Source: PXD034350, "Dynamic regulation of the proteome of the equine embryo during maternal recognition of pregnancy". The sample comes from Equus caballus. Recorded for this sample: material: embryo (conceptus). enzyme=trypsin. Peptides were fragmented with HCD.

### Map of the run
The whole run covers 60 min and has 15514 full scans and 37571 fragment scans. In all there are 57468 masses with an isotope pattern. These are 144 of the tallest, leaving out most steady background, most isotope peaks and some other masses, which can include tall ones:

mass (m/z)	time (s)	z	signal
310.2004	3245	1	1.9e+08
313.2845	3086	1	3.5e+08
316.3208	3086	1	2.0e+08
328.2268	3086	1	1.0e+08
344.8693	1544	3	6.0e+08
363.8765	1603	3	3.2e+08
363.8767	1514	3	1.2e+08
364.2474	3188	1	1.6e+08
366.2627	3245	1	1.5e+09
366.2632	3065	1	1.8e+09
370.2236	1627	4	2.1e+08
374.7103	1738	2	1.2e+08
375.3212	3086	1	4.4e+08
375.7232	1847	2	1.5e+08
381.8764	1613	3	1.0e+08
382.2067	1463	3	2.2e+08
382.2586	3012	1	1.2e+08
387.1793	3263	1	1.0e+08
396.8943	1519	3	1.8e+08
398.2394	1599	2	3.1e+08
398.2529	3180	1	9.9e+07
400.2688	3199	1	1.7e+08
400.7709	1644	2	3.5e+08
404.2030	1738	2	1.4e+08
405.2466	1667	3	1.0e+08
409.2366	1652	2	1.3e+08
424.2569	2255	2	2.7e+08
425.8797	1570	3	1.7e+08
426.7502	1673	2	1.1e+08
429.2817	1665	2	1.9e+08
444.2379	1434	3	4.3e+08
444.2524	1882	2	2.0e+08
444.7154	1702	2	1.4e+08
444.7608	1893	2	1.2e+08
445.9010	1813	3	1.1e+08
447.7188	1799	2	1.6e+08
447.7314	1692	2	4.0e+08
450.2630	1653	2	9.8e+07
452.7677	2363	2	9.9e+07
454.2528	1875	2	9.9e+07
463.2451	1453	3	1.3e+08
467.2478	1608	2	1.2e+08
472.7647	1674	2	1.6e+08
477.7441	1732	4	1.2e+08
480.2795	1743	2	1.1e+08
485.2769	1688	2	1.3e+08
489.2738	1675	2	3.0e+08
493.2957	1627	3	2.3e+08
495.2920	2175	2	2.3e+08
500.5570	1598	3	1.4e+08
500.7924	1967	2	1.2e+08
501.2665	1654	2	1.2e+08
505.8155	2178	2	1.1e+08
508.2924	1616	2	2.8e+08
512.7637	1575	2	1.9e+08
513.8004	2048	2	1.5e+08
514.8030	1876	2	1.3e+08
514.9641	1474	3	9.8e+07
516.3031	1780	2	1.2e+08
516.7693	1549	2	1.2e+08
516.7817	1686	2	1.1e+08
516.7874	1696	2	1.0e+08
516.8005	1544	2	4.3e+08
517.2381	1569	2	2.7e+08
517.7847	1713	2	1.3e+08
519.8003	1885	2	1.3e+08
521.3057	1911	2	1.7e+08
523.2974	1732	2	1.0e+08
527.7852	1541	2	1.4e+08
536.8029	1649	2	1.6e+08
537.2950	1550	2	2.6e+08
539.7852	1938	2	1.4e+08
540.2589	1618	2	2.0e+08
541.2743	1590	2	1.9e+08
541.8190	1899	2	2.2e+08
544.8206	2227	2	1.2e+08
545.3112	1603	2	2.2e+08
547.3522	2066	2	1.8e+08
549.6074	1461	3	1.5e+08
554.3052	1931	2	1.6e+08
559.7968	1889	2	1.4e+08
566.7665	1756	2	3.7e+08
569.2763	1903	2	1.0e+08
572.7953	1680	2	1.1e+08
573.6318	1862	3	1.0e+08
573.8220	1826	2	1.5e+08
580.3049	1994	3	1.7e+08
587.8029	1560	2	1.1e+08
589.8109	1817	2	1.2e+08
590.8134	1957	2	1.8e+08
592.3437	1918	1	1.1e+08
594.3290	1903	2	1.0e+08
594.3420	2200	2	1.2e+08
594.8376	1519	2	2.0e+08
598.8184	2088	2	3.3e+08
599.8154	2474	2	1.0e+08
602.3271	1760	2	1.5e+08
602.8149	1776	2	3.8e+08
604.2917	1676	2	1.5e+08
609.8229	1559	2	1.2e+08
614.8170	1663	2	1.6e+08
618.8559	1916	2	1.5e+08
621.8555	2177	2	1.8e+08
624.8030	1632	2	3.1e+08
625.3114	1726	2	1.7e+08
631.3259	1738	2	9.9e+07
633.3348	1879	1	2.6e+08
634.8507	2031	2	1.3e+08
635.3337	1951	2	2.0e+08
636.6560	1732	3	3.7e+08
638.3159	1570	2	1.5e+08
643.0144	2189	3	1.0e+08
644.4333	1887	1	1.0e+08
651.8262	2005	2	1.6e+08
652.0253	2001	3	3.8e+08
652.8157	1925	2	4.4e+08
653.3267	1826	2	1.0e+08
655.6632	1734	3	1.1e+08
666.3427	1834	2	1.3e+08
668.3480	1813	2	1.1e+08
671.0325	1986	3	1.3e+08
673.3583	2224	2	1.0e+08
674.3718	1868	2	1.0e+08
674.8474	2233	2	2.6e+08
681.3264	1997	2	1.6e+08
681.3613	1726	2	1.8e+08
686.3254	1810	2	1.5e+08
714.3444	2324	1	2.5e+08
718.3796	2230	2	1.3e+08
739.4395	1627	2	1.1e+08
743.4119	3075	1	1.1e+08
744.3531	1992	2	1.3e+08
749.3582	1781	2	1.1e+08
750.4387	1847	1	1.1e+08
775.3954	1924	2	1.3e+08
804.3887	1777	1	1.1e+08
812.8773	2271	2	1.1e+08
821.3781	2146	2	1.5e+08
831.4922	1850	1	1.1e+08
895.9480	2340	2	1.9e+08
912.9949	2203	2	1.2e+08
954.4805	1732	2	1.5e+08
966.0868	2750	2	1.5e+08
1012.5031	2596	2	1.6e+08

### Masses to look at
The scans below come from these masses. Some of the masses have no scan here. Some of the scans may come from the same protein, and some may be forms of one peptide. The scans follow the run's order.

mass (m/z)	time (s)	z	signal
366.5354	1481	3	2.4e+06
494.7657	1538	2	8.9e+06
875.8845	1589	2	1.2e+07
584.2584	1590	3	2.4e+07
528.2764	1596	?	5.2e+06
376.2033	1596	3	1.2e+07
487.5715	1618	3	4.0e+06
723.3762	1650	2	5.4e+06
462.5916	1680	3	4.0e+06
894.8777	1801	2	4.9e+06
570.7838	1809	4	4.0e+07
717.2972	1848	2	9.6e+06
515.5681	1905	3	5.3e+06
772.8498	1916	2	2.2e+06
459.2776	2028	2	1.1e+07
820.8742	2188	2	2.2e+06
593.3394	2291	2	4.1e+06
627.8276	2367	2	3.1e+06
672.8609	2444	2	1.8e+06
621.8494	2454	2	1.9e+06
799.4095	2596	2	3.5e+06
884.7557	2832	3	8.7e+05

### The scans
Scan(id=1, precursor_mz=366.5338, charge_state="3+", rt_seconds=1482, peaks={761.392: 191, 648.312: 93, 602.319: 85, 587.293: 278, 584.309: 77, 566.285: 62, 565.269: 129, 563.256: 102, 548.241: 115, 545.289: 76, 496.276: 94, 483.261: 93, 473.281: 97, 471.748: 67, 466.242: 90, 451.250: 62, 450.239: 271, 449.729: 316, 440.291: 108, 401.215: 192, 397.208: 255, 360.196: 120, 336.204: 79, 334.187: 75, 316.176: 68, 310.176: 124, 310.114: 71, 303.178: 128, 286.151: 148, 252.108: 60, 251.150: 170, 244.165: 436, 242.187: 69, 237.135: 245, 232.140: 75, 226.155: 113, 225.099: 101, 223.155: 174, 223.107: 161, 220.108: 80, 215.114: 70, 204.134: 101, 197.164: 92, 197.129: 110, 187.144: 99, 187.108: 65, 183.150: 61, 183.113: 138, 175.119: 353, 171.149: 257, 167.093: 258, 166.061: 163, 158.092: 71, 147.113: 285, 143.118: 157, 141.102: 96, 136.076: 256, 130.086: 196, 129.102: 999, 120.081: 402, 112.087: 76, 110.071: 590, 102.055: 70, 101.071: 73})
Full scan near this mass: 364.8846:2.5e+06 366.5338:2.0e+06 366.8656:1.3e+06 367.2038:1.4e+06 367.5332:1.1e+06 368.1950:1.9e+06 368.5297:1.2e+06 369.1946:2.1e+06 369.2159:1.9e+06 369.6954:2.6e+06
Proposed peptides: {"KIGDTSVSYK": "very high, 99%"}
Source protein: Lamin-B1 (LMNB1, F6UCU8)
Assigned peaks: 147.113 y1, 310.176 y2, 397.208 y3, 496.276 y4, 242.187 b2, 602.319 b6, 129.102 y1-H2O, 130.086 y1-NH3, 566.285 y5-NH3, 141.102 b3-H2O++, 584.309 b6-H2O, 136.076 imm. Y

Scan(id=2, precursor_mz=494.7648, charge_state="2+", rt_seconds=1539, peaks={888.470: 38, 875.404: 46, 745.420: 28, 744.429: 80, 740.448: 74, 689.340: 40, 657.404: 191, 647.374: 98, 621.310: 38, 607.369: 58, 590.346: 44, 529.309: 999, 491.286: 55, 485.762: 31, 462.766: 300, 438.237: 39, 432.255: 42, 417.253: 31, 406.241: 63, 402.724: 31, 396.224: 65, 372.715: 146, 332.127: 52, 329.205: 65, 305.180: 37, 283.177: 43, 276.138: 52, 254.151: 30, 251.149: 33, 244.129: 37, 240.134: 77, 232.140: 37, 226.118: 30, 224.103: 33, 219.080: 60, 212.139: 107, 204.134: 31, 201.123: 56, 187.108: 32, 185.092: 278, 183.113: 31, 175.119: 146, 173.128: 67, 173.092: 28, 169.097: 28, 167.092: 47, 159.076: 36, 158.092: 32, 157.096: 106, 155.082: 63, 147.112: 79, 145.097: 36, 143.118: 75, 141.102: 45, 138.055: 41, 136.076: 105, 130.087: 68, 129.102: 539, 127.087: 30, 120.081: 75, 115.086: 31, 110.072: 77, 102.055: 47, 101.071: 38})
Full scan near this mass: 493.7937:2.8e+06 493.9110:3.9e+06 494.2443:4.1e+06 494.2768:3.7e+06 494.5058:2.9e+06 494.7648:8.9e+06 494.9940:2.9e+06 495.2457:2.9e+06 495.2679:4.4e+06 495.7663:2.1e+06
Proposed peptides: {"[Acetyl]-AAM[Oxidation]KPSLGR": "very high, 99%"}
Source protein: Isochorismatase domain containing 2 (ISOC2, F6TAP4)
Assigned peaks: 175.119 y1, 232.140 y2, 432.255 y4, 529.309 y5, 657.404 y6, 329.205 y6++, 402.724 y7++, 438.237 y8++, 185.092 b2, 332.127 b3, 158.092 y1-NH3, 406.241 y8-CH4SO++, 396.224 b4-CH4SO, 157.096 a2, 462.766 precursor-CH4SO++, 485.762 precursor-H2O++
Apparently also in the isolation window: VGSPGVSVSAK [z=2] - 147.112 y1, 244.129 b3, 305.180 y3, 647.374 y7, 744.429 y8

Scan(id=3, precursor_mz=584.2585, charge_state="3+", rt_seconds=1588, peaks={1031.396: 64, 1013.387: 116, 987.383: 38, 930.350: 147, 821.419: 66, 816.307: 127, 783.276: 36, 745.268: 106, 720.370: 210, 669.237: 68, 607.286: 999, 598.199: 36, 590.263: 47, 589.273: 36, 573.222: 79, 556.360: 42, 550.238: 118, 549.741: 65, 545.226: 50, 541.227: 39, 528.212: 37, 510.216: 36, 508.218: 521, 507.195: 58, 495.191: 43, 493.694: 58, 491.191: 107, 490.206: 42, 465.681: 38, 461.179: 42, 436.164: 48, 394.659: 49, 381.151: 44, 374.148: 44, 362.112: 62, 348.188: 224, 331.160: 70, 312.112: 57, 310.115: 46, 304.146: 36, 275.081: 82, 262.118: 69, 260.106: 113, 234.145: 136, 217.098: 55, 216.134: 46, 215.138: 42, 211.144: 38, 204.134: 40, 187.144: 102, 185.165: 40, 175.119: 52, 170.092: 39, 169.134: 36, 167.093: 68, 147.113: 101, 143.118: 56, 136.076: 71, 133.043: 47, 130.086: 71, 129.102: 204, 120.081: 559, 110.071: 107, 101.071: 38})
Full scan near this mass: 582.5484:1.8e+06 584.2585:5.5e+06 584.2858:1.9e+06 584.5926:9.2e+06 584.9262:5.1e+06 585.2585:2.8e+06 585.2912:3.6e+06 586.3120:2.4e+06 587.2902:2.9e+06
Proposed peptides: {"[Carbamyl]-FNMHGDANTIVC[Carbamidomethyl]NSK": "low, 50%", "another sequence or form": "low, 50%"}
Source protein: Galectin (A0A9L0RP68), if the peptide is right
Assigned peaks: 147.113 y1, 234.145 y2, 348.188 y3, 508.218 y4, 607.286 y5, 304.146 y5++, 720.370 y6, 821.419 y7, 436.164 b3, 573.222 b4, 745.268 b6, 816.307 b7, 930.350 b8, 465.681 b8++, 1031.396 b9, 129.102 y1-H2O, 130.086 y1-NH3, 216.134 y2-H2O, 331.160 y3-NH3, 490.206 y4-H2O, 491.191 y4-NH3, 589.273 y5-H2O, 590.263 y5-NH3, 1013.387 b9-H2O, 507.195 b9-H2O++, 545.226 a4, 187.144 internal-TI-CO, 215.138 internal-TI, 260.106 internal-VC[Carbamidomethyl], 275.081 internal-C[Carbamidomethyl]N, 310.115 internal-HGD, 362.112 internal-C[Carbamidomethyl]NS, 374.148 internal-VC[Carbamidomethyl]N, 381.151 internal-HGDA, 461.179 internal-VC[Carbamidomethyl]NS, 110.071 imm. H, 120.081 imm. F, 133.043 imm. C(cam)

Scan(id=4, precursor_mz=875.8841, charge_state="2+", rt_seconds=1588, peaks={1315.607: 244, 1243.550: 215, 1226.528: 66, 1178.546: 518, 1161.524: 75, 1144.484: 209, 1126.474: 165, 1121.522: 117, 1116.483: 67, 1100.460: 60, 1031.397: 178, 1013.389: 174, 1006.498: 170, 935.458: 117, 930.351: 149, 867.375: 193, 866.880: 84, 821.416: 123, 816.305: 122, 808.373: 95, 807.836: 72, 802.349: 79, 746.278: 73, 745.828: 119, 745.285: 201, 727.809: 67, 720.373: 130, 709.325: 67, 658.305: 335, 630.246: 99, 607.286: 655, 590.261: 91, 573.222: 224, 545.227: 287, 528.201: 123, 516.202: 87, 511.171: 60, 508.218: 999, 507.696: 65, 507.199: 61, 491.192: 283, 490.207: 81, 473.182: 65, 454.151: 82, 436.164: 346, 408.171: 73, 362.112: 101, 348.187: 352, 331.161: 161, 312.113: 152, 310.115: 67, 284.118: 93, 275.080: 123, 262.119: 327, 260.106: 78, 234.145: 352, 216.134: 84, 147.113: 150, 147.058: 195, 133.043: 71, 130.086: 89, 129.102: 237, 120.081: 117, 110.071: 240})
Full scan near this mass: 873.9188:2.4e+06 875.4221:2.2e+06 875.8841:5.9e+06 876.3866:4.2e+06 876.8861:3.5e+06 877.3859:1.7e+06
Proposed peptides: unidentified

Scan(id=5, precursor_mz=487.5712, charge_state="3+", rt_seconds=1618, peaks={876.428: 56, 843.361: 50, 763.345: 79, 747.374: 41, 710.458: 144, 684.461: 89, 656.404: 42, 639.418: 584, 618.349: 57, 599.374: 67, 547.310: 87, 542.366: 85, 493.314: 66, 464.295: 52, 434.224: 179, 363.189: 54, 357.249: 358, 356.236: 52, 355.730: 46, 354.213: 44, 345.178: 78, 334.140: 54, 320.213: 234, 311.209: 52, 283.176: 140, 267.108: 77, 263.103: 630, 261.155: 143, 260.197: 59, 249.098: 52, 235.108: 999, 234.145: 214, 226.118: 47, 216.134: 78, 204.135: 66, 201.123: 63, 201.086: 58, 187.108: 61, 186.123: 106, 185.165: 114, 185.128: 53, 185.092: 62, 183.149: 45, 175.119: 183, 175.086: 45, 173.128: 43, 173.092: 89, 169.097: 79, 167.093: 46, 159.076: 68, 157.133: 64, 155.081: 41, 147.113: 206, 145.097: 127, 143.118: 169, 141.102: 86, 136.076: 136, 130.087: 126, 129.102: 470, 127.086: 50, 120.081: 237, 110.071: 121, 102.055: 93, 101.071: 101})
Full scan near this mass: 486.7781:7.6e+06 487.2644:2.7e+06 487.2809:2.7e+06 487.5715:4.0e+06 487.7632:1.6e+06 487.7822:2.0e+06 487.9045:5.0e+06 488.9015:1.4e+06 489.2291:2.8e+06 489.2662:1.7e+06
Proposed peptides: {"TAEHFQEAIAESK": "very high, 99%"}
Source protein: 45 kDa calcium-binding protein (SDF4, F6PNM1)
Assigned peaks: 147.113 y1, 234.145 y2, 363.189 y3, 434.224 y4, 547.310 y5, 618.349 y6, 173.092 b2, 843.361 b7, 129.102 y1-H2O, 130.087 y1-NH3, 216.134 y2-H2O, 345.178 y3-H2O, 155.081 b2-H2O, 145.097 a2, 101.071 imm. Q, 102.055 imm. E, 110.071 imm. H, 120.081 imm. F

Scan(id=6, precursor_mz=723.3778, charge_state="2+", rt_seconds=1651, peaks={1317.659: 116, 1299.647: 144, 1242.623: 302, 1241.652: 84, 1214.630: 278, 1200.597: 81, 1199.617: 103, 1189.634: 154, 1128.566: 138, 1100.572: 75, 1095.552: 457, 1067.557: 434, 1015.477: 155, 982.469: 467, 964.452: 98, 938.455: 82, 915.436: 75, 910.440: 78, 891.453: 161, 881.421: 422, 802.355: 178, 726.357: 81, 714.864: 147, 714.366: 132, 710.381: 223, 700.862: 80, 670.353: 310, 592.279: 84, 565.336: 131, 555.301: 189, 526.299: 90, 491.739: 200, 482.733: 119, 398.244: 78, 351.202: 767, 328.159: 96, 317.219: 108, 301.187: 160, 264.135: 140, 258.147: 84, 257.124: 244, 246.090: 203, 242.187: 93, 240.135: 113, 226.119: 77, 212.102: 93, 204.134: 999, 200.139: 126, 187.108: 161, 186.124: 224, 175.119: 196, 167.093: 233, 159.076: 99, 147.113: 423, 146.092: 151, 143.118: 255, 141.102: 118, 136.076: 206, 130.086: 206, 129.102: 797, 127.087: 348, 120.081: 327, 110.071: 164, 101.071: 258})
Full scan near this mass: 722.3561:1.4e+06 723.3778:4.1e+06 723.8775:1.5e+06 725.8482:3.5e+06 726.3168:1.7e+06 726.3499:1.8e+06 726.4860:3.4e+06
Proposed peptides: {"[Carbamidomethyl]-AQAARPGGDTIFGK": "moderate, 75%", "another sequence or form": "very low, 25%"}
Source protein: Histidine triad nucleotide binding protein 1 (HINT1, F6VIV2), if the peptide is right
Assigned peaks: 147.113 y1, 204.134 y2, 351.202 y3, 565.336 y5, 891.453 y9, 1189.634 y12, 257.124 b2, 328.159 b3, 555.301 b5, 881.421 b9, 982.469 b10, 491.739 b10++, 1095.552 b11, 1242.623 b12, 1299.647 b13, 129.102 y1-H2O, 130.086 y1-NH3, 186.124 y2-H2O, 187.108 y2-NH3, 964.452 b10-H2O, 482.733 b10-H2O++, 101.071 a1, 1067.557 a11, 1214.630 a12, 714.366 precursor-H2O++, 714.864 precursor-NH3++, 212.102 internal-PGG, 120.081 imm. F

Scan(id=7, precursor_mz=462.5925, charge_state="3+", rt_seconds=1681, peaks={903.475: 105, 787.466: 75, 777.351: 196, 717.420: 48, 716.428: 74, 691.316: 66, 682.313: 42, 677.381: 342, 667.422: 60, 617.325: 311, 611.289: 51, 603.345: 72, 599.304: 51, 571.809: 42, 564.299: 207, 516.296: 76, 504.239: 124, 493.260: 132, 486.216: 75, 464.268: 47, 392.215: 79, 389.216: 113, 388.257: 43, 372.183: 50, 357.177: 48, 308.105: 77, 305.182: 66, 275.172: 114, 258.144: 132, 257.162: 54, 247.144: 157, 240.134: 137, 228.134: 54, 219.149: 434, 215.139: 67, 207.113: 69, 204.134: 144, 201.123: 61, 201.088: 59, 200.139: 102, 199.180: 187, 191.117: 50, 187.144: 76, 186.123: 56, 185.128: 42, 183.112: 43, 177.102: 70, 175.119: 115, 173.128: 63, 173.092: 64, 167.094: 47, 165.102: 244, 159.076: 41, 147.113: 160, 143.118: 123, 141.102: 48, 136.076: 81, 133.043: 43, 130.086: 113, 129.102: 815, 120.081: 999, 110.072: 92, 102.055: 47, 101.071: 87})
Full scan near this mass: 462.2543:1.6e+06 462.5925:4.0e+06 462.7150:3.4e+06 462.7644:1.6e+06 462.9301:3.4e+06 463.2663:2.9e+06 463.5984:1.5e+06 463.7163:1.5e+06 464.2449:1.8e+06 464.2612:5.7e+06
Proposed peptides: {"[Carbamidomethyl]-VAEELALEQAKK": "moderate, 70%", "another sequence or form": "very low, 30%"}
Source protein: Coiled-coil-helix-coiled-coil-helix domain containing 3 (CHCHD3, A0A3Q2IFZ3), if the peptide is right
Assigned peaks: 147.113 y1, 603.345 y5, 716.428 y6, 787.466 y7, 228.134 b2, 357.177 b3, 486.216 b4, 599.304 b5, 130.086 y1-NH3, 129.102 a1, 200.139 a2, 101.071 imm. Q, 102.055 imm. E

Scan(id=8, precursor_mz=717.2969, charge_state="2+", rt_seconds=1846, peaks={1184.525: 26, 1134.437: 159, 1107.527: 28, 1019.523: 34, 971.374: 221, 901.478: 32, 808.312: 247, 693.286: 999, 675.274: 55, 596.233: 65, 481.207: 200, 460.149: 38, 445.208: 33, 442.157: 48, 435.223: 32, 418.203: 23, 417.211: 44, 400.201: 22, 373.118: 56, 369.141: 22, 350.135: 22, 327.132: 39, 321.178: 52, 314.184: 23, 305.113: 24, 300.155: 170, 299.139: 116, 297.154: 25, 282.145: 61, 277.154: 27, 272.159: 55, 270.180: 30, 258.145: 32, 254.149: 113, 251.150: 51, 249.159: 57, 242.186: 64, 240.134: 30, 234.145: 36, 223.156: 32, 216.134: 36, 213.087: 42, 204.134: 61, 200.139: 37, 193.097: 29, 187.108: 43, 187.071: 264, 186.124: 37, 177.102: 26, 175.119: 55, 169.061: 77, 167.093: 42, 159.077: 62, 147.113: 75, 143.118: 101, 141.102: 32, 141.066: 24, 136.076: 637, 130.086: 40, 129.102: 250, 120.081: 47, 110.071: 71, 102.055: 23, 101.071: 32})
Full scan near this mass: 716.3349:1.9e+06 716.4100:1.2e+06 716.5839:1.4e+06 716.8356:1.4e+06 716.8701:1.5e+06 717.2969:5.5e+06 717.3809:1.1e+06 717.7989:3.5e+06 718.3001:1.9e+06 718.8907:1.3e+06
Proposed peptides: {"EGIYYDPDC[Carbamidomethyl]SSK": "very high, 99%"}
Source protein: Cathepsin L (CTSL, F7BZ41)
Assigned peaks: 147.113 y1, 234.145 y2, 321.178 y3, 481.207 y4, 596.233 y5, 693.286 y6, 808.312 y7, 971.374 y8, 1134.437 y9, 187.071 b2, 300.155 b3, 129.102 y1-H2O, 130.086 y1-NH3, 216.134 y2-H2O, 675.274 y6-H2O, 169.061 b2-H2O, 282.145 b3-H2O, 445.208 b4-H2O, 102.055 a1, 159.077 a2, 272.159 a3, 213.087 internal-DP, 249.159 internal-IY-CO, 277.154 internal-IY, 299.139 internal-YY-CO, 327.132 internal-YY, 373.118 internal-PDC[Carbamidomethyl], 442.157 internal-YYD, 460.149 internal-PDC[Carbamidomethyl]S, 136.076 imm. Y

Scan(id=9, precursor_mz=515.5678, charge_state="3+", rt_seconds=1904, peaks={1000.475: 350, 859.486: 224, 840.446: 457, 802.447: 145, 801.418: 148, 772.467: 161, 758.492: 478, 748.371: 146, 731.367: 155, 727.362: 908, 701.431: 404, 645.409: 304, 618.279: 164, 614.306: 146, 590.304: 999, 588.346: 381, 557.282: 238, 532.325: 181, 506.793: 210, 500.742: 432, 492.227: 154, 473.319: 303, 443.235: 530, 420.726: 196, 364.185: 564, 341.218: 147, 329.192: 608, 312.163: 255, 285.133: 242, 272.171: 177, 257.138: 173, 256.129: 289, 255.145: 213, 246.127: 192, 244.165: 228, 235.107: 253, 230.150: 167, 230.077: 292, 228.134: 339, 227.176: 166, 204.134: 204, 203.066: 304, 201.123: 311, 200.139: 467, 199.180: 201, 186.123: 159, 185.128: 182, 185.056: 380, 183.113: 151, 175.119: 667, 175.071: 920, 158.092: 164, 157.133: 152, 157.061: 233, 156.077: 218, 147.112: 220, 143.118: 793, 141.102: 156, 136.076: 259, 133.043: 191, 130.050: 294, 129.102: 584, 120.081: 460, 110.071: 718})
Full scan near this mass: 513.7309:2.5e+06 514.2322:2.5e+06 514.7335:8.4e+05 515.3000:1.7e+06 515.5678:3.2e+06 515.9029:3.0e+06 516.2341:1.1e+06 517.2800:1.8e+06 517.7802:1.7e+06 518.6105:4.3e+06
Proposed peptides: not identified

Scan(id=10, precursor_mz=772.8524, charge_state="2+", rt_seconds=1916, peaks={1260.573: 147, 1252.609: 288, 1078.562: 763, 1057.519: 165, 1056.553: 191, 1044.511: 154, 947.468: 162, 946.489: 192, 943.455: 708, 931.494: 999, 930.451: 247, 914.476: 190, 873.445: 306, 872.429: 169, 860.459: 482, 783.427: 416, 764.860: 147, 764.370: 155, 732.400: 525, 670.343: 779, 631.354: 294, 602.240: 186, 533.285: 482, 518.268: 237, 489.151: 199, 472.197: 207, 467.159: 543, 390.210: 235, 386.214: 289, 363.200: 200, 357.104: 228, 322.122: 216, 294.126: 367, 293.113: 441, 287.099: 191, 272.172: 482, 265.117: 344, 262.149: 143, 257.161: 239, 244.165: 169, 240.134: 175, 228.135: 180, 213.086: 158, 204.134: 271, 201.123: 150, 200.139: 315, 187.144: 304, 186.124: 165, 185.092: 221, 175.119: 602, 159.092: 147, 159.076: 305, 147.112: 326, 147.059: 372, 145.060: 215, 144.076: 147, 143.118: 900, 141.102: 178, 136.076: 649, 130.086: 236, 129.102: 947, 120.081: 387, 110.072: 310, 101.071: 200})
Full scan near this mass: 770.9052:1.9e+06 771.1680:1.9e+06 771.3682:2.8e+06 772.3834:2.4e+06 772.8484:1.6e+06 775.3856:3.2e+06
Proposed peptides: {"DSD[Carbamidomethyl]NLC[Carbamidomethyl]LHFNPR": "very low, 30%", "D[Carbamidomethyl]SDNLC[Carbamidomethyl]LHFNPR": "very low, 20%", "[Carbamidomethyl]-DSDNLC[Carbamidomethyl]LHFNPR": "very low, 20%", "another sequence or form": "very low, 30%"}
These differ only in where the modification sits.
Source protein: Galectin (A0A9L0RP68), if the peptide is right
Assigned peaks for the leading candidate: 175.119 y1, 272.172 y2, 386.214 y3, 533.285 y4, 670.343 y5, 783.427 y6, 943.455 y7, 602.240 b5, 357.104 b3-H2O, 110.072 imm. H, 120.081 imm. F

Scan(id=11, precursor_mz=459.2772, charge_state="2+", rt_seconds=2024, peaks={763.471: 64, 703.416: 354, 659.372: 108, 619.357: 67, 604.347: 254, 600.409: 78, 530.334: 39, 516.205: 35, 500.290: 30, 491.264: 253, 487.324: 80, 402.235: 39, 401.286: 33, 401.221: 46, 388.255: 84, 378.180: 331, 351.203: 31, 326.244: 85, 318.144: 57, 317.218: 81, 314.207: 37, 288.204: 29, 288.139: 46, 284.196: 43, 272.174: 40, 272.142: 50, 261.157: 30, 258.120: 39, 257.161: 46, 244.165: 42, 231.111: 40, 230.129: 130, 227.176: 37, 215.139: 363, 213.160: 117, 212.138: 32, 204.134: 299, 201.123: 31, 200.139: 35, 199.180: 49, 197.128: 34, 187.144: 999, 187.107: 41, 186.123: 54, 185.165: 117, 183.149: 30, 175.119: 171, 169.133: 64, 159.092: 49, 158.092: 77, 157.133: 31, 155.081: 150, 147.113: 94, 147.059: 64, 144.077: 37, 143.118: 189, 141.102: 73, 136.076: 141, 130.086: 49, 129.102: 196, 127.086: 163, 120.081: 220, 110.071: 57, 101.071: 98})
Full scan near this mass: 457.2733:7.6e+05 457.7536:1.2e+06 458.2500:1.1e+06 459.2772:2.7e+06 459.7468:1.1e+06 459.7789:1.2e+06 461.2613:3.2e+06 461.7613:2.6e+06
Proposed peptides: {"GPYLVALGK": "very high, 99%"}
Source protein: PDZ and LIM domain 5 (PDLIM5, A0A5F5PHG7)
Assigned peaks: 147.113 y1, 204.134 y2, 317.218 y3, 388.255 y4, 487.324 y5, 244.165 y5++, 600.409 y6, 763.471 y7, 155.081 b2, 318.144 b3, 129.102 y1-H2O, 130.086 y1-NH3, 186.123 y2-H2O, 187.107 y2-NH3, 127.086 a2, 284.196 internal-LVA, 136.076 imm. Y

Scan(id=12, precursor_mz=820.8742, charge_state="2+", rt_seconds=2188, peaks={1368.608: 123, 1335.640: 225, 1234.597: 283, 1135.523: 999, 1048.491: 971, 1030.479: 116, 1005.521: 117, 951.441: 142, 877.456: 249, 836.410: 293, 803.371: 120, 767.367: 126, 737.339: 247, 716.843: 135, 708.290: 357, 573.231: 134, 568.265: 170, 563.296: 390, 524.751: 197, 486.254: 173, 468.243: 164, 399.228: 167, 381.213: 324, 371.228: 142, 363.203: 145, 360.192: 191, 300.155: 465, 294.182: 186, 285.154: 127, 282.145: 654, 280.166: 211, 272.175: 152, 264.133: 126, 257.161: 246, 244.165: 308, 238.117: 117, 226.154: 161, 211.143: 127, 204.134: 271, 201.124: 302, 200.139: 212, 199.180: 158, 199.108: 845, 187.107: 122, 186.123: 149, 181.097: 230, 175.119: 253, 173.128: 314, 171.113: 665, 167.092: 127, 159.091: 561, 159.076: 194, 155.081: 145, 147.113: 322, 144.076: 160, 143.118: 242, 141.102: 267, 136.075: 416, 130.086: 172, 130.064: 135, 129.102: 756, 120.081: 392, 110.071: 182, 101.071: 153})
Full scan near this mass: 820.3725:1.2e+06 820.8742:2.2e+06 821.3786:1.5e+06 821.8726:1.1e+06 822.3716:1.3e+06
Proposed peptides: unknown

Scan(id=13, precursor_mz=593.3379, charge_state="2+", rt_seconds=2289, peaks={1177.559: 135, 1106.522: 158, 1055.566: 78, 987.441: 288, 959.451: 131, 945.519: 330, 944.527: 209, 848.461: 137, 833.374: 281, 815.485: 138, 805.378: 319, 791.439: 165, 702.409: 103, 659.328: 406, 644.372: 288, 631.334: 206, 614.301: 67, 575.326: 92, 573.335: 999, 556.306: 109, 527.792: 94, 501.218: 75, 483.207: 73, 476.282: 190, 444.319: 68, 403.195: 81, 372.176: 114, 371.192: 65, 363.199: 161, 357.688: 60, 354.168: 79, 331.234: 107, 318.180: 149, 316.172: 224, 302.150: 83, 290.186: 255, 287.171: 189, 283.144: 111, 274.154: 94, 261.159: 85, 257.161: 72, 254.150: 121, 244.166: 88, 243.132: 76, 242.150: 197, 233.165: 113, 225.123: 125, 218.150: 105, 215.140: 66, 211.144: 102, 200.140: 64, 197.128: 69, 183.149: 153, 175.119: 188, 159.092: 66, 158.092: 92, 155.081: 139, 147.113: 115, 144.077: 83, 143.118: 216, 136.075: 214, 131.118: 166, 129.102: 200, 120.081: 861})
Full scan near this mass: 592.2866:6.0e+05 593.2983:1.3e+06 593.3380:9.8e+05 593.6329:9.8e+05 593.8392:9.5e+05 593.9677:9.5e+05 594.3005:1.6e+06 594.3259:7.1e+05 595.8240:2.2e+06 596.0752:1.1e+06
Proposed peptides: {"IQELEELLAK": "high, 90%"}
Source protein: Lamin-B1 (LMNB1, F6UCU8)
Assigned peaks: 147.113 y1, 218.150 y2, 331.234 y3, 444.319 y4, 702.409 y6, 815.485 y7, 944.527 y8, 242.150 b2, 371.192 b3, 129.102 y1-H2O, 200.140 y2-H2O, 1055.566 y9-NH3, 527.792 y9-H2O++, 225.123 b2-NH3, 354.168 b3-NH3

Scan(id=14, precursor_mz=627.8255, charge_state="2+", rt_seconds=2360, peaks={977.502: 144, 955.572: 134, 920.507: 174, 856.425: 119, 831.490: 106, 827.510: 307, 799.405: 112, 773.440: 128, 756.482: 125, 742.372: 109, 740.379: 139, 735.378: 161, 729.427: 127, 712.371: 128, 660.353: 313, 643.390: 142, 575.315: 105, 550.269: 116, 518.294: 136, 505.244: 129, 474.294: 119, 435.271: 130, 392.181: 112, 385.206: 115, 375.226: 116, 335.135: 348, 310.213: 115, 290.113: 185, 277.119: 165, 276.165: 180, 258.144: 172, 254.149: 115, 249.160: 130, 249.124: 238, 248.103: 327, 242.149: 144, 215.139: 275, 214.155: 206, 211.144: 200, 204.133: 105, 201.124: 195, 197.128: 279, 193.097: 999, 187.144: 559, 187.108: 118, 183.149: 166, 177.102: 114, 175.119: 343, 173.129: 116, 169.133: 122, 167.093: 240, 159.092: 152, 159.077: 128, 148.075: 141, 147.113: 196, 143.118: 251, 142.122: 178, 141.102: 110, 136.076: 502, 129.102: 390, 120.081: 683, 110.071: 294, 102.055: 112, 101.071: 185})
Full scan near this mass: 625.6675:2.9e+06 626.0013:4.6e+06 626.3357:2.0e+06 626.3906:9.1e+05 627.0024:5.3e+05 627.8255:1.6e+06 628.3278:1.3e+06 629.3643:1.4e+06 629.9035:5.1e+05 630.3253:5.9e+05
Proposed peptides: {"[Carbamidomethyl]-YNFIADVVEK": "very low, 35%", "another sequence or form": "moderate, 65%"}
Source protein: Serine protease HTRA1 (HTRA1, A0A9L0RVJ3), if the peptide is right
Assigned peaks: 147.113 y1, 375.226 y3, 474.294 y4, 660.353 y6, 773.440 y7, 920.507 y8, 335.135 b2, 129.102 y1-H2O, 258.144 y2-H2O, 193.097 a1, 385.206 internal-ADVV, 102.055 imm. E, 120.081 imm. F, 136.076 imm. Y

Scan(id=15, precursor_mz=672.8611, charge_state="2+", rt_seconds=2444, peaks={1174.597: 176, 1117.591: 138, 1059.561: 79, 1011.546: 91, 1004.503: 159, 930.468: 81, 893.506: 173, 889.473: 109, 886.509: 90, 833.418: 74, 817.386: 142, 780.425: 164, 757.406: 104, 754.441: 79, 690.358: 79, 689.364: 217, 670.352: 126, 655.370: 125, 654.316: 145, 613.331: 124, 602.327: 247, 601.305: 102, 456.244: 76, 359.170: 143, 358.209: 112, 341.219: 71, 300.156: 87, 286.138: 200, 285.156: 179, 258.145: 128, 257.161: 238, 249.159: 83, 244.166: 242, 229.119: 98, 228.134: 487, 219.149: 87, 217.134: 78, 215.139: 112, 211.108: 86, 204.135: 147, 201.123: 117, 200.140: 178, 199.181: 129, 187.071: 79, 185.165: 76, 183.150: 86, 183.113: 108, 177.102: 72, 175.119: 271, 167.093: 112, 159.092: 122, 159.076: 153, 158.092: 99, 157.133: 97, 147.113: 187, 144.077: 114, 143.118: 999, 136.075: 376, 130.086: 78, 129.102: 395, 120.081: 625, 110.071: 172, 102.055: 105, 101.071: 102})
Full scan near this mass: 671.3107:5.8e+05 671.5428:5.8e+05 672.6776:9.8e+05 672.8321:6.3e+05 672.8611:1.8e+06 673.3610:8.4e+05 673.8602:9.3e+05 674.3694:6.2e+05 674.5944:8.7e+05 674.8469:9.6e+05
Proposed peptides: {"[Carbamidomethyl]-LGLDSLSPFNPK": "high, 85%", "another sequence or form": "very low, 15%"}
Source protein: Formimidoyltransferase-cyclodeaminase (FTCD, F6RXZ6)
Assigned peaks: 147.113 y1, 244.166 y2, 358.209 y3, 602.327 y5, 689.364 y6, 889.473 y8, 1004.503 y9, 1117.591 y10, 1174.597 y11, 228.134 b2, 341.219 b3, 456.244 b4, 129.102 y1-H2O, 130.086 y1-NH3, 143.118 a1, 200.140 a2, 286.138 internal-GLD, 359.170 internal-PFN, 120.081 imm. F

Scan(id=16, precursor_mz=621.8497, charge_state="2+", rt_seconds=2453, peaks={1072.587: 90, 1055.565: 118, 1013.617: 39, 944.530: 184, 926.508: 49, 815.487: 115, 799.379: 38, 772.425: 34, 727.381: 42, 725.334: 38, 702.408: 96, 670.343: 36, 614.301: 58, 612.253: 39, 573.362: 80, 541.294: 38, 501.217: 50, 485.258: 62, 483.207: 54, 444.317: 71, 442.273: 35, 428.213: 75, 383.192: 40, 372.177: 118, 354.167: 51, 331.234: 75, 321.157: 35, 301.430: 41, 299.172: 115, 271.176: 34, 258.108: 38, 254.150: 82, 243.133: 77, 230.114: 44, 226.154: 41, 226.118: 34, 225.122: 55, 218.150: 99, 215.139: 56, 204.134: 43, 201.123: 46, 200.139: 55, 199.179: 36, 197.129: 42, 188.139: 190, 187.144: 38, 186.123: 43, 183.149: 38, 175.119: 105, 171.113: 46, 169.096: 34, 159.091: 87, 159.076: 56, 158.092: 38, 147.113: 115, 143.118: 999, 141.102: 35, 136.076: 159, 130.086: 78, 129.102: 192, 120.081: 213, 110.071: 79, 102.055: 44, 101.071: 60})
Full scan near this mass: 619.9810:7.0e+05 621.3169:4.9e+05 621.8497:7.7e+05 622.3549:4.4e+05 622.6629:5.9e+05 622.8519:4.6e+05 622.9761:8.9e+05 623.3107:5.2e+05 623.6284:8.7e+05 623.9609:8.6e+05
Compared with scan 13, the neutral mass is about 57.02 Da heavier. The peaks in common include scan 13's y1, y2, y3, y4, y6, y7 and y8. Shifted by that mass: scan 13's b2 to 299.172, b3 to 428.213.
Proposed peptides: {"[Carbamidomethyl]-IQELEELLAK": "high, 90%"}
Source protein: Lamin-B1 (LMNB1, F6UCU8)
Assigned peaks: 147.113 y1, 218.150 y2, 331.234 y3, 444.317 y4, 573.362 y5, 702.408 y6, 815.487 y7, 944.530 y8, 1072.587 y9, 171.113 b1, 299.172 b2, 428.213 b3, 541.294 b4, 670.343 b5, 799.379 b6, 129.102 y1-H2O, 130.086 y1-NH3, 200.139 y2-H2O, 201.123 y2-NH3, 926.508 y8-H2O, 1055.565 y9-NH3, 143.118 a1, 271.176 a2, 215.139 internal-EL-CO, 225.122 internal-EL-H2O, 230.114 internal-QE-CO, 243.133 internal-EL, 258.108 internal-QE, 354.167 internal-ELE-H2O, 372.177 internal-ELE, 485.258 internal-LEEL, 501.217 internal-ELEE, 101.071 imm. Q, 102.055 imm. E

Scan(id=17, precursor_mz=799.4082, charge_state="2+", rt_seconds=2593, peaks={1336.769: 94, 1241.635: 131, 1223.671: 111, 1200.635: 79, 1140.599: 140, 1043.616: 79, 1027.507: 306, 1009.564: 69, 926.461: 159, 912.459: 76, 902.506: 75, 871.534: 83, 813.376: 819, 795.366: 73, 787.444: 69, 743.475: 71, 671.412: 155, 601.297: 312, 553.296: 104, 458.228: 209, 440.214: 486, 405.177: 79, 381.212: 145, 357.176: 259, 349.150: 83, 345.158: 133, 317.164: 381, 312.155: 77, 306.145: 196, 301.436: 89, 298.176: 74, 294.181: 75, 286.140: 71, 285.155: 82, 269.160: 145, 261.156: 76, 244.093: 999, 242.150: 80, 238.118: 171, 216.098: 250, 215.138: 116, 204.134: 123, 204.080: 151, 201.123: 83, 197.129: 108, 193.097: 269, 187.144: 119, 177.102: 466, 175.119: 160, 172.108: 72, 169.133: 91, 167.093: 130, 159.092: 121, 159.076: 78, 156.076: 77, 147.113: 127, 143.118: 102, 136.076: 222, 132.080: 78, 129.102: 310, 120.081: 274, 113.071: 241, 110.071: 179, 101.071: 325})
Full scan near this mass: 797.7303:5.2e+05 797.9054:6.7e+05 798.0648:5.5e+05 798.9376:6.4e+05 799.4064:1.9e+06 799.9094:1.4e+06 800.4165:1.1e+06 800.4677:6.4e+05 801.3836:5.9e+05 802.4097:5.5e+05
Proposed peptides: {"[Carbamidomethyl]-ADLTITLPDGYSFK": "moderate, 65%", "AD[Carbamidomethyl]LTITLPDGYSFK": "very low, 10%", "another sequence or form": "very low, 25%"}
These differ only in where the modification sits.
Source protein: Galectin (A0A9L0RP68), if the peptide is right
Assigned peaks for the leading candidate: 147.113 y1, 294.181 y2, 381.212 y3, 601.297 y5, 813.376 y7, 926.461 y8, 1027.507 y9, 1140.599 y10, 1241.635 y11, 244.093 b2, 357.176 b3, 458.228 b4, 129.102 y1-H2O, 795.366 y7-H2O, 440.214 b4-H2O, 553.296 b5-H2O, 101.071 a1, 216.098 a2, 187.144 internal-LT-CO, 197.129 internal-LT-H2O, 215.138 internal-LT, 120.081 imm. F, 136.076 imm. Y

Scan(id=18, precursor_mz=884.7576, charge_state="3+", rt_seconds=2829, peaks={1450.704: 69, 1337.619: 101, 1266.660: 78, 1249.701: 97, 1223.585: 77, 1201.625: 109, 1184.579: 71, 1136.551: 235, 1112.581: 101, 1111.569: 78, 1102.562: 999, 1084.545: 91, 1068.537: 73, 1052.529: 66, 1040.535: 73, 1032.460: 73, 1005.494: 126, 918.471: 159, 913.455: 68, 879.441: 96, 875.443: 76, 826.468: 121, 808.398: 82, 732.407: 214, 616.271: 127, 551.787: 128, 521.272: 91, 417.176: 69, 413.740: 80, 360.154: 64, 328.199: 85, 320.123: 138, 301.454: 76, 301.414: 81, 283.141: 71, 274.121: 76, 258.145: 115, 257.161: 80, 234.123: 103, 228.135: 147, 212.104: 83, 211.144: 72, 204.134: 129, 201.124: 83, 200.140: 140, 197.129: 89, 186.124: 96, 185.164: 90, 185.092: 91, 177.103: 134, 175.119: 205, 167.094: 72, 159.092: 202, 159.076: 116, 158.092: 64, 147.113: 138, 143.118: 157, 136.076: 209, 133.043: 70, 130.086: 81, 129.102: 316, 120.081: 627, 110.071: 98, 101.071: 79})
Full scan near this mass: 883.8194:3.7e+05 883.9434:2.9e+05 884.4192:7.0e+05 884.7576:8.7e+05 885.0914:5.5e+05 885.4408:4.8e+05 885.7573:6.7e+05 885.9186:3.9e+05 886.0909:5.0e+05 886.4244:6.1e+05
Proposed peptides: {"QTEWAPDFGPSSFVPSWGATVTGAR picked at isotope +1": "high, 90%"}
Source protein: Formimidoyltransferase-cyclodeaminase (FTCD, F6RXZ6)
Assigned peaks: 175.119 y1, 732.407 y8, 918.471 y9, 1005.494 y10, 1102.562 y11, 551.787 y11++, 1201.625 y12, 616.271 b5, 1032.460 b9, 158.092 y1-NH3, 1084.545 y11-H2O, 212.104 b2-H2O, 101.071 a1, 258.145 internal-VTG, 320.123 internal-DFG, 360.154 internal-PDF, 417.176 internal-TEW, 120.081 imm. F, 159.092 imm. W

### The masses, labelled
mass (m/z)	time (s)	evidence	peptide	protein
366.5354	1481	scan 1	KIGDTSVSYK	LMNB1
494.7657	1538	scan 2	[Acetyl]-AAM[Oxidation]KPSLGR	ISOC2
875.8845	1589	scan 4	unassigned	-
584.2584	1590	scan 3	[Carbamyl]-FNMHGDANTIVC[Carbamidomethyl]NSK (uncertain)	Galectin (A0A9L0RP68), if the peptide is right
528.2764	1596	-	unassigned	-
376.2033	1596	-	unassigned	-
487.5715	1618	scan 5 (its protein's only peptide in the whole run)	TAEHFQEAIAESK	SDF4 (rests on one peptide)
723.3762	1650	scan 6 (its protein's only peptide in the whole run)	[Carbamidomethyl]-AQAARPGGDTIFGK (uncertain)	HINT1, if the peptide is right (rests on one peptide)
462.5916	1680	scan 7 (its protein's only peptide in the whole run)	[Carbamidomethyl]-VAEELALEQAKK (uncertain)	CHCHD3, if the peptide is right (rests on one peptide)
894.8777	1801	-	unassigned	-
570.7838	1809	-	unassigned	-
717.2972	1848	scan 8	EGIYYDPDC[Carbamidomethyl]SSK	CTSL
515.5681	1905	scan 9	unassigned	-
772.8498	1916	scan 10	DSD[Carbamidomethyl]NLC[Carbamidomethyl]LHFNPR (only a guess)	Galectin (A0A9L0RP68), if the peptide is right
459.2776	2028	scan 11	GPYLVALGK	PDLIM5
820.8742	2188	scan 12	unassigned	-
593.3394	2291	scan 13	IQELEELLAK	LMNB1
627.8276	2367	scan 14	[Carbamidomethyl]-YNFIADVVEK (only a guess)	HTRA1, if the peptide is right
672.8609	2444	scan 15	[Carbamidomethyl]-LGLDSLSPFNPK	FTCD
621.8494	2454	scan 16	[Carbamidomethyl]-IQELEELLAK	LMNB1
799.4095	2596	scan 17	[Carbamidomethyl]-ADLTITLPDGYSFK (uncertain)	Galectin (A0A9L0RP68), if the peptide is right
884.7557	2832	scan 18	QTEWAPDFGPSSFVPSWGATVTGAR picked at isotope +1	FTCD

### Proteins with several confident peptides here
- Scans 1, 13 and 16: 2 peptides of Lamin-B1 (LMNB1, F6UCU8). These scans cover residues 321-330 and 474-483 of its 586 residues.
- Scans 15 and 18: 2 peptides of Formimidoyltransferase-cyclodeaminase (FTCD, F6RXZ6). These scans cover residues 155-179 and 307-318 of its 541 residues.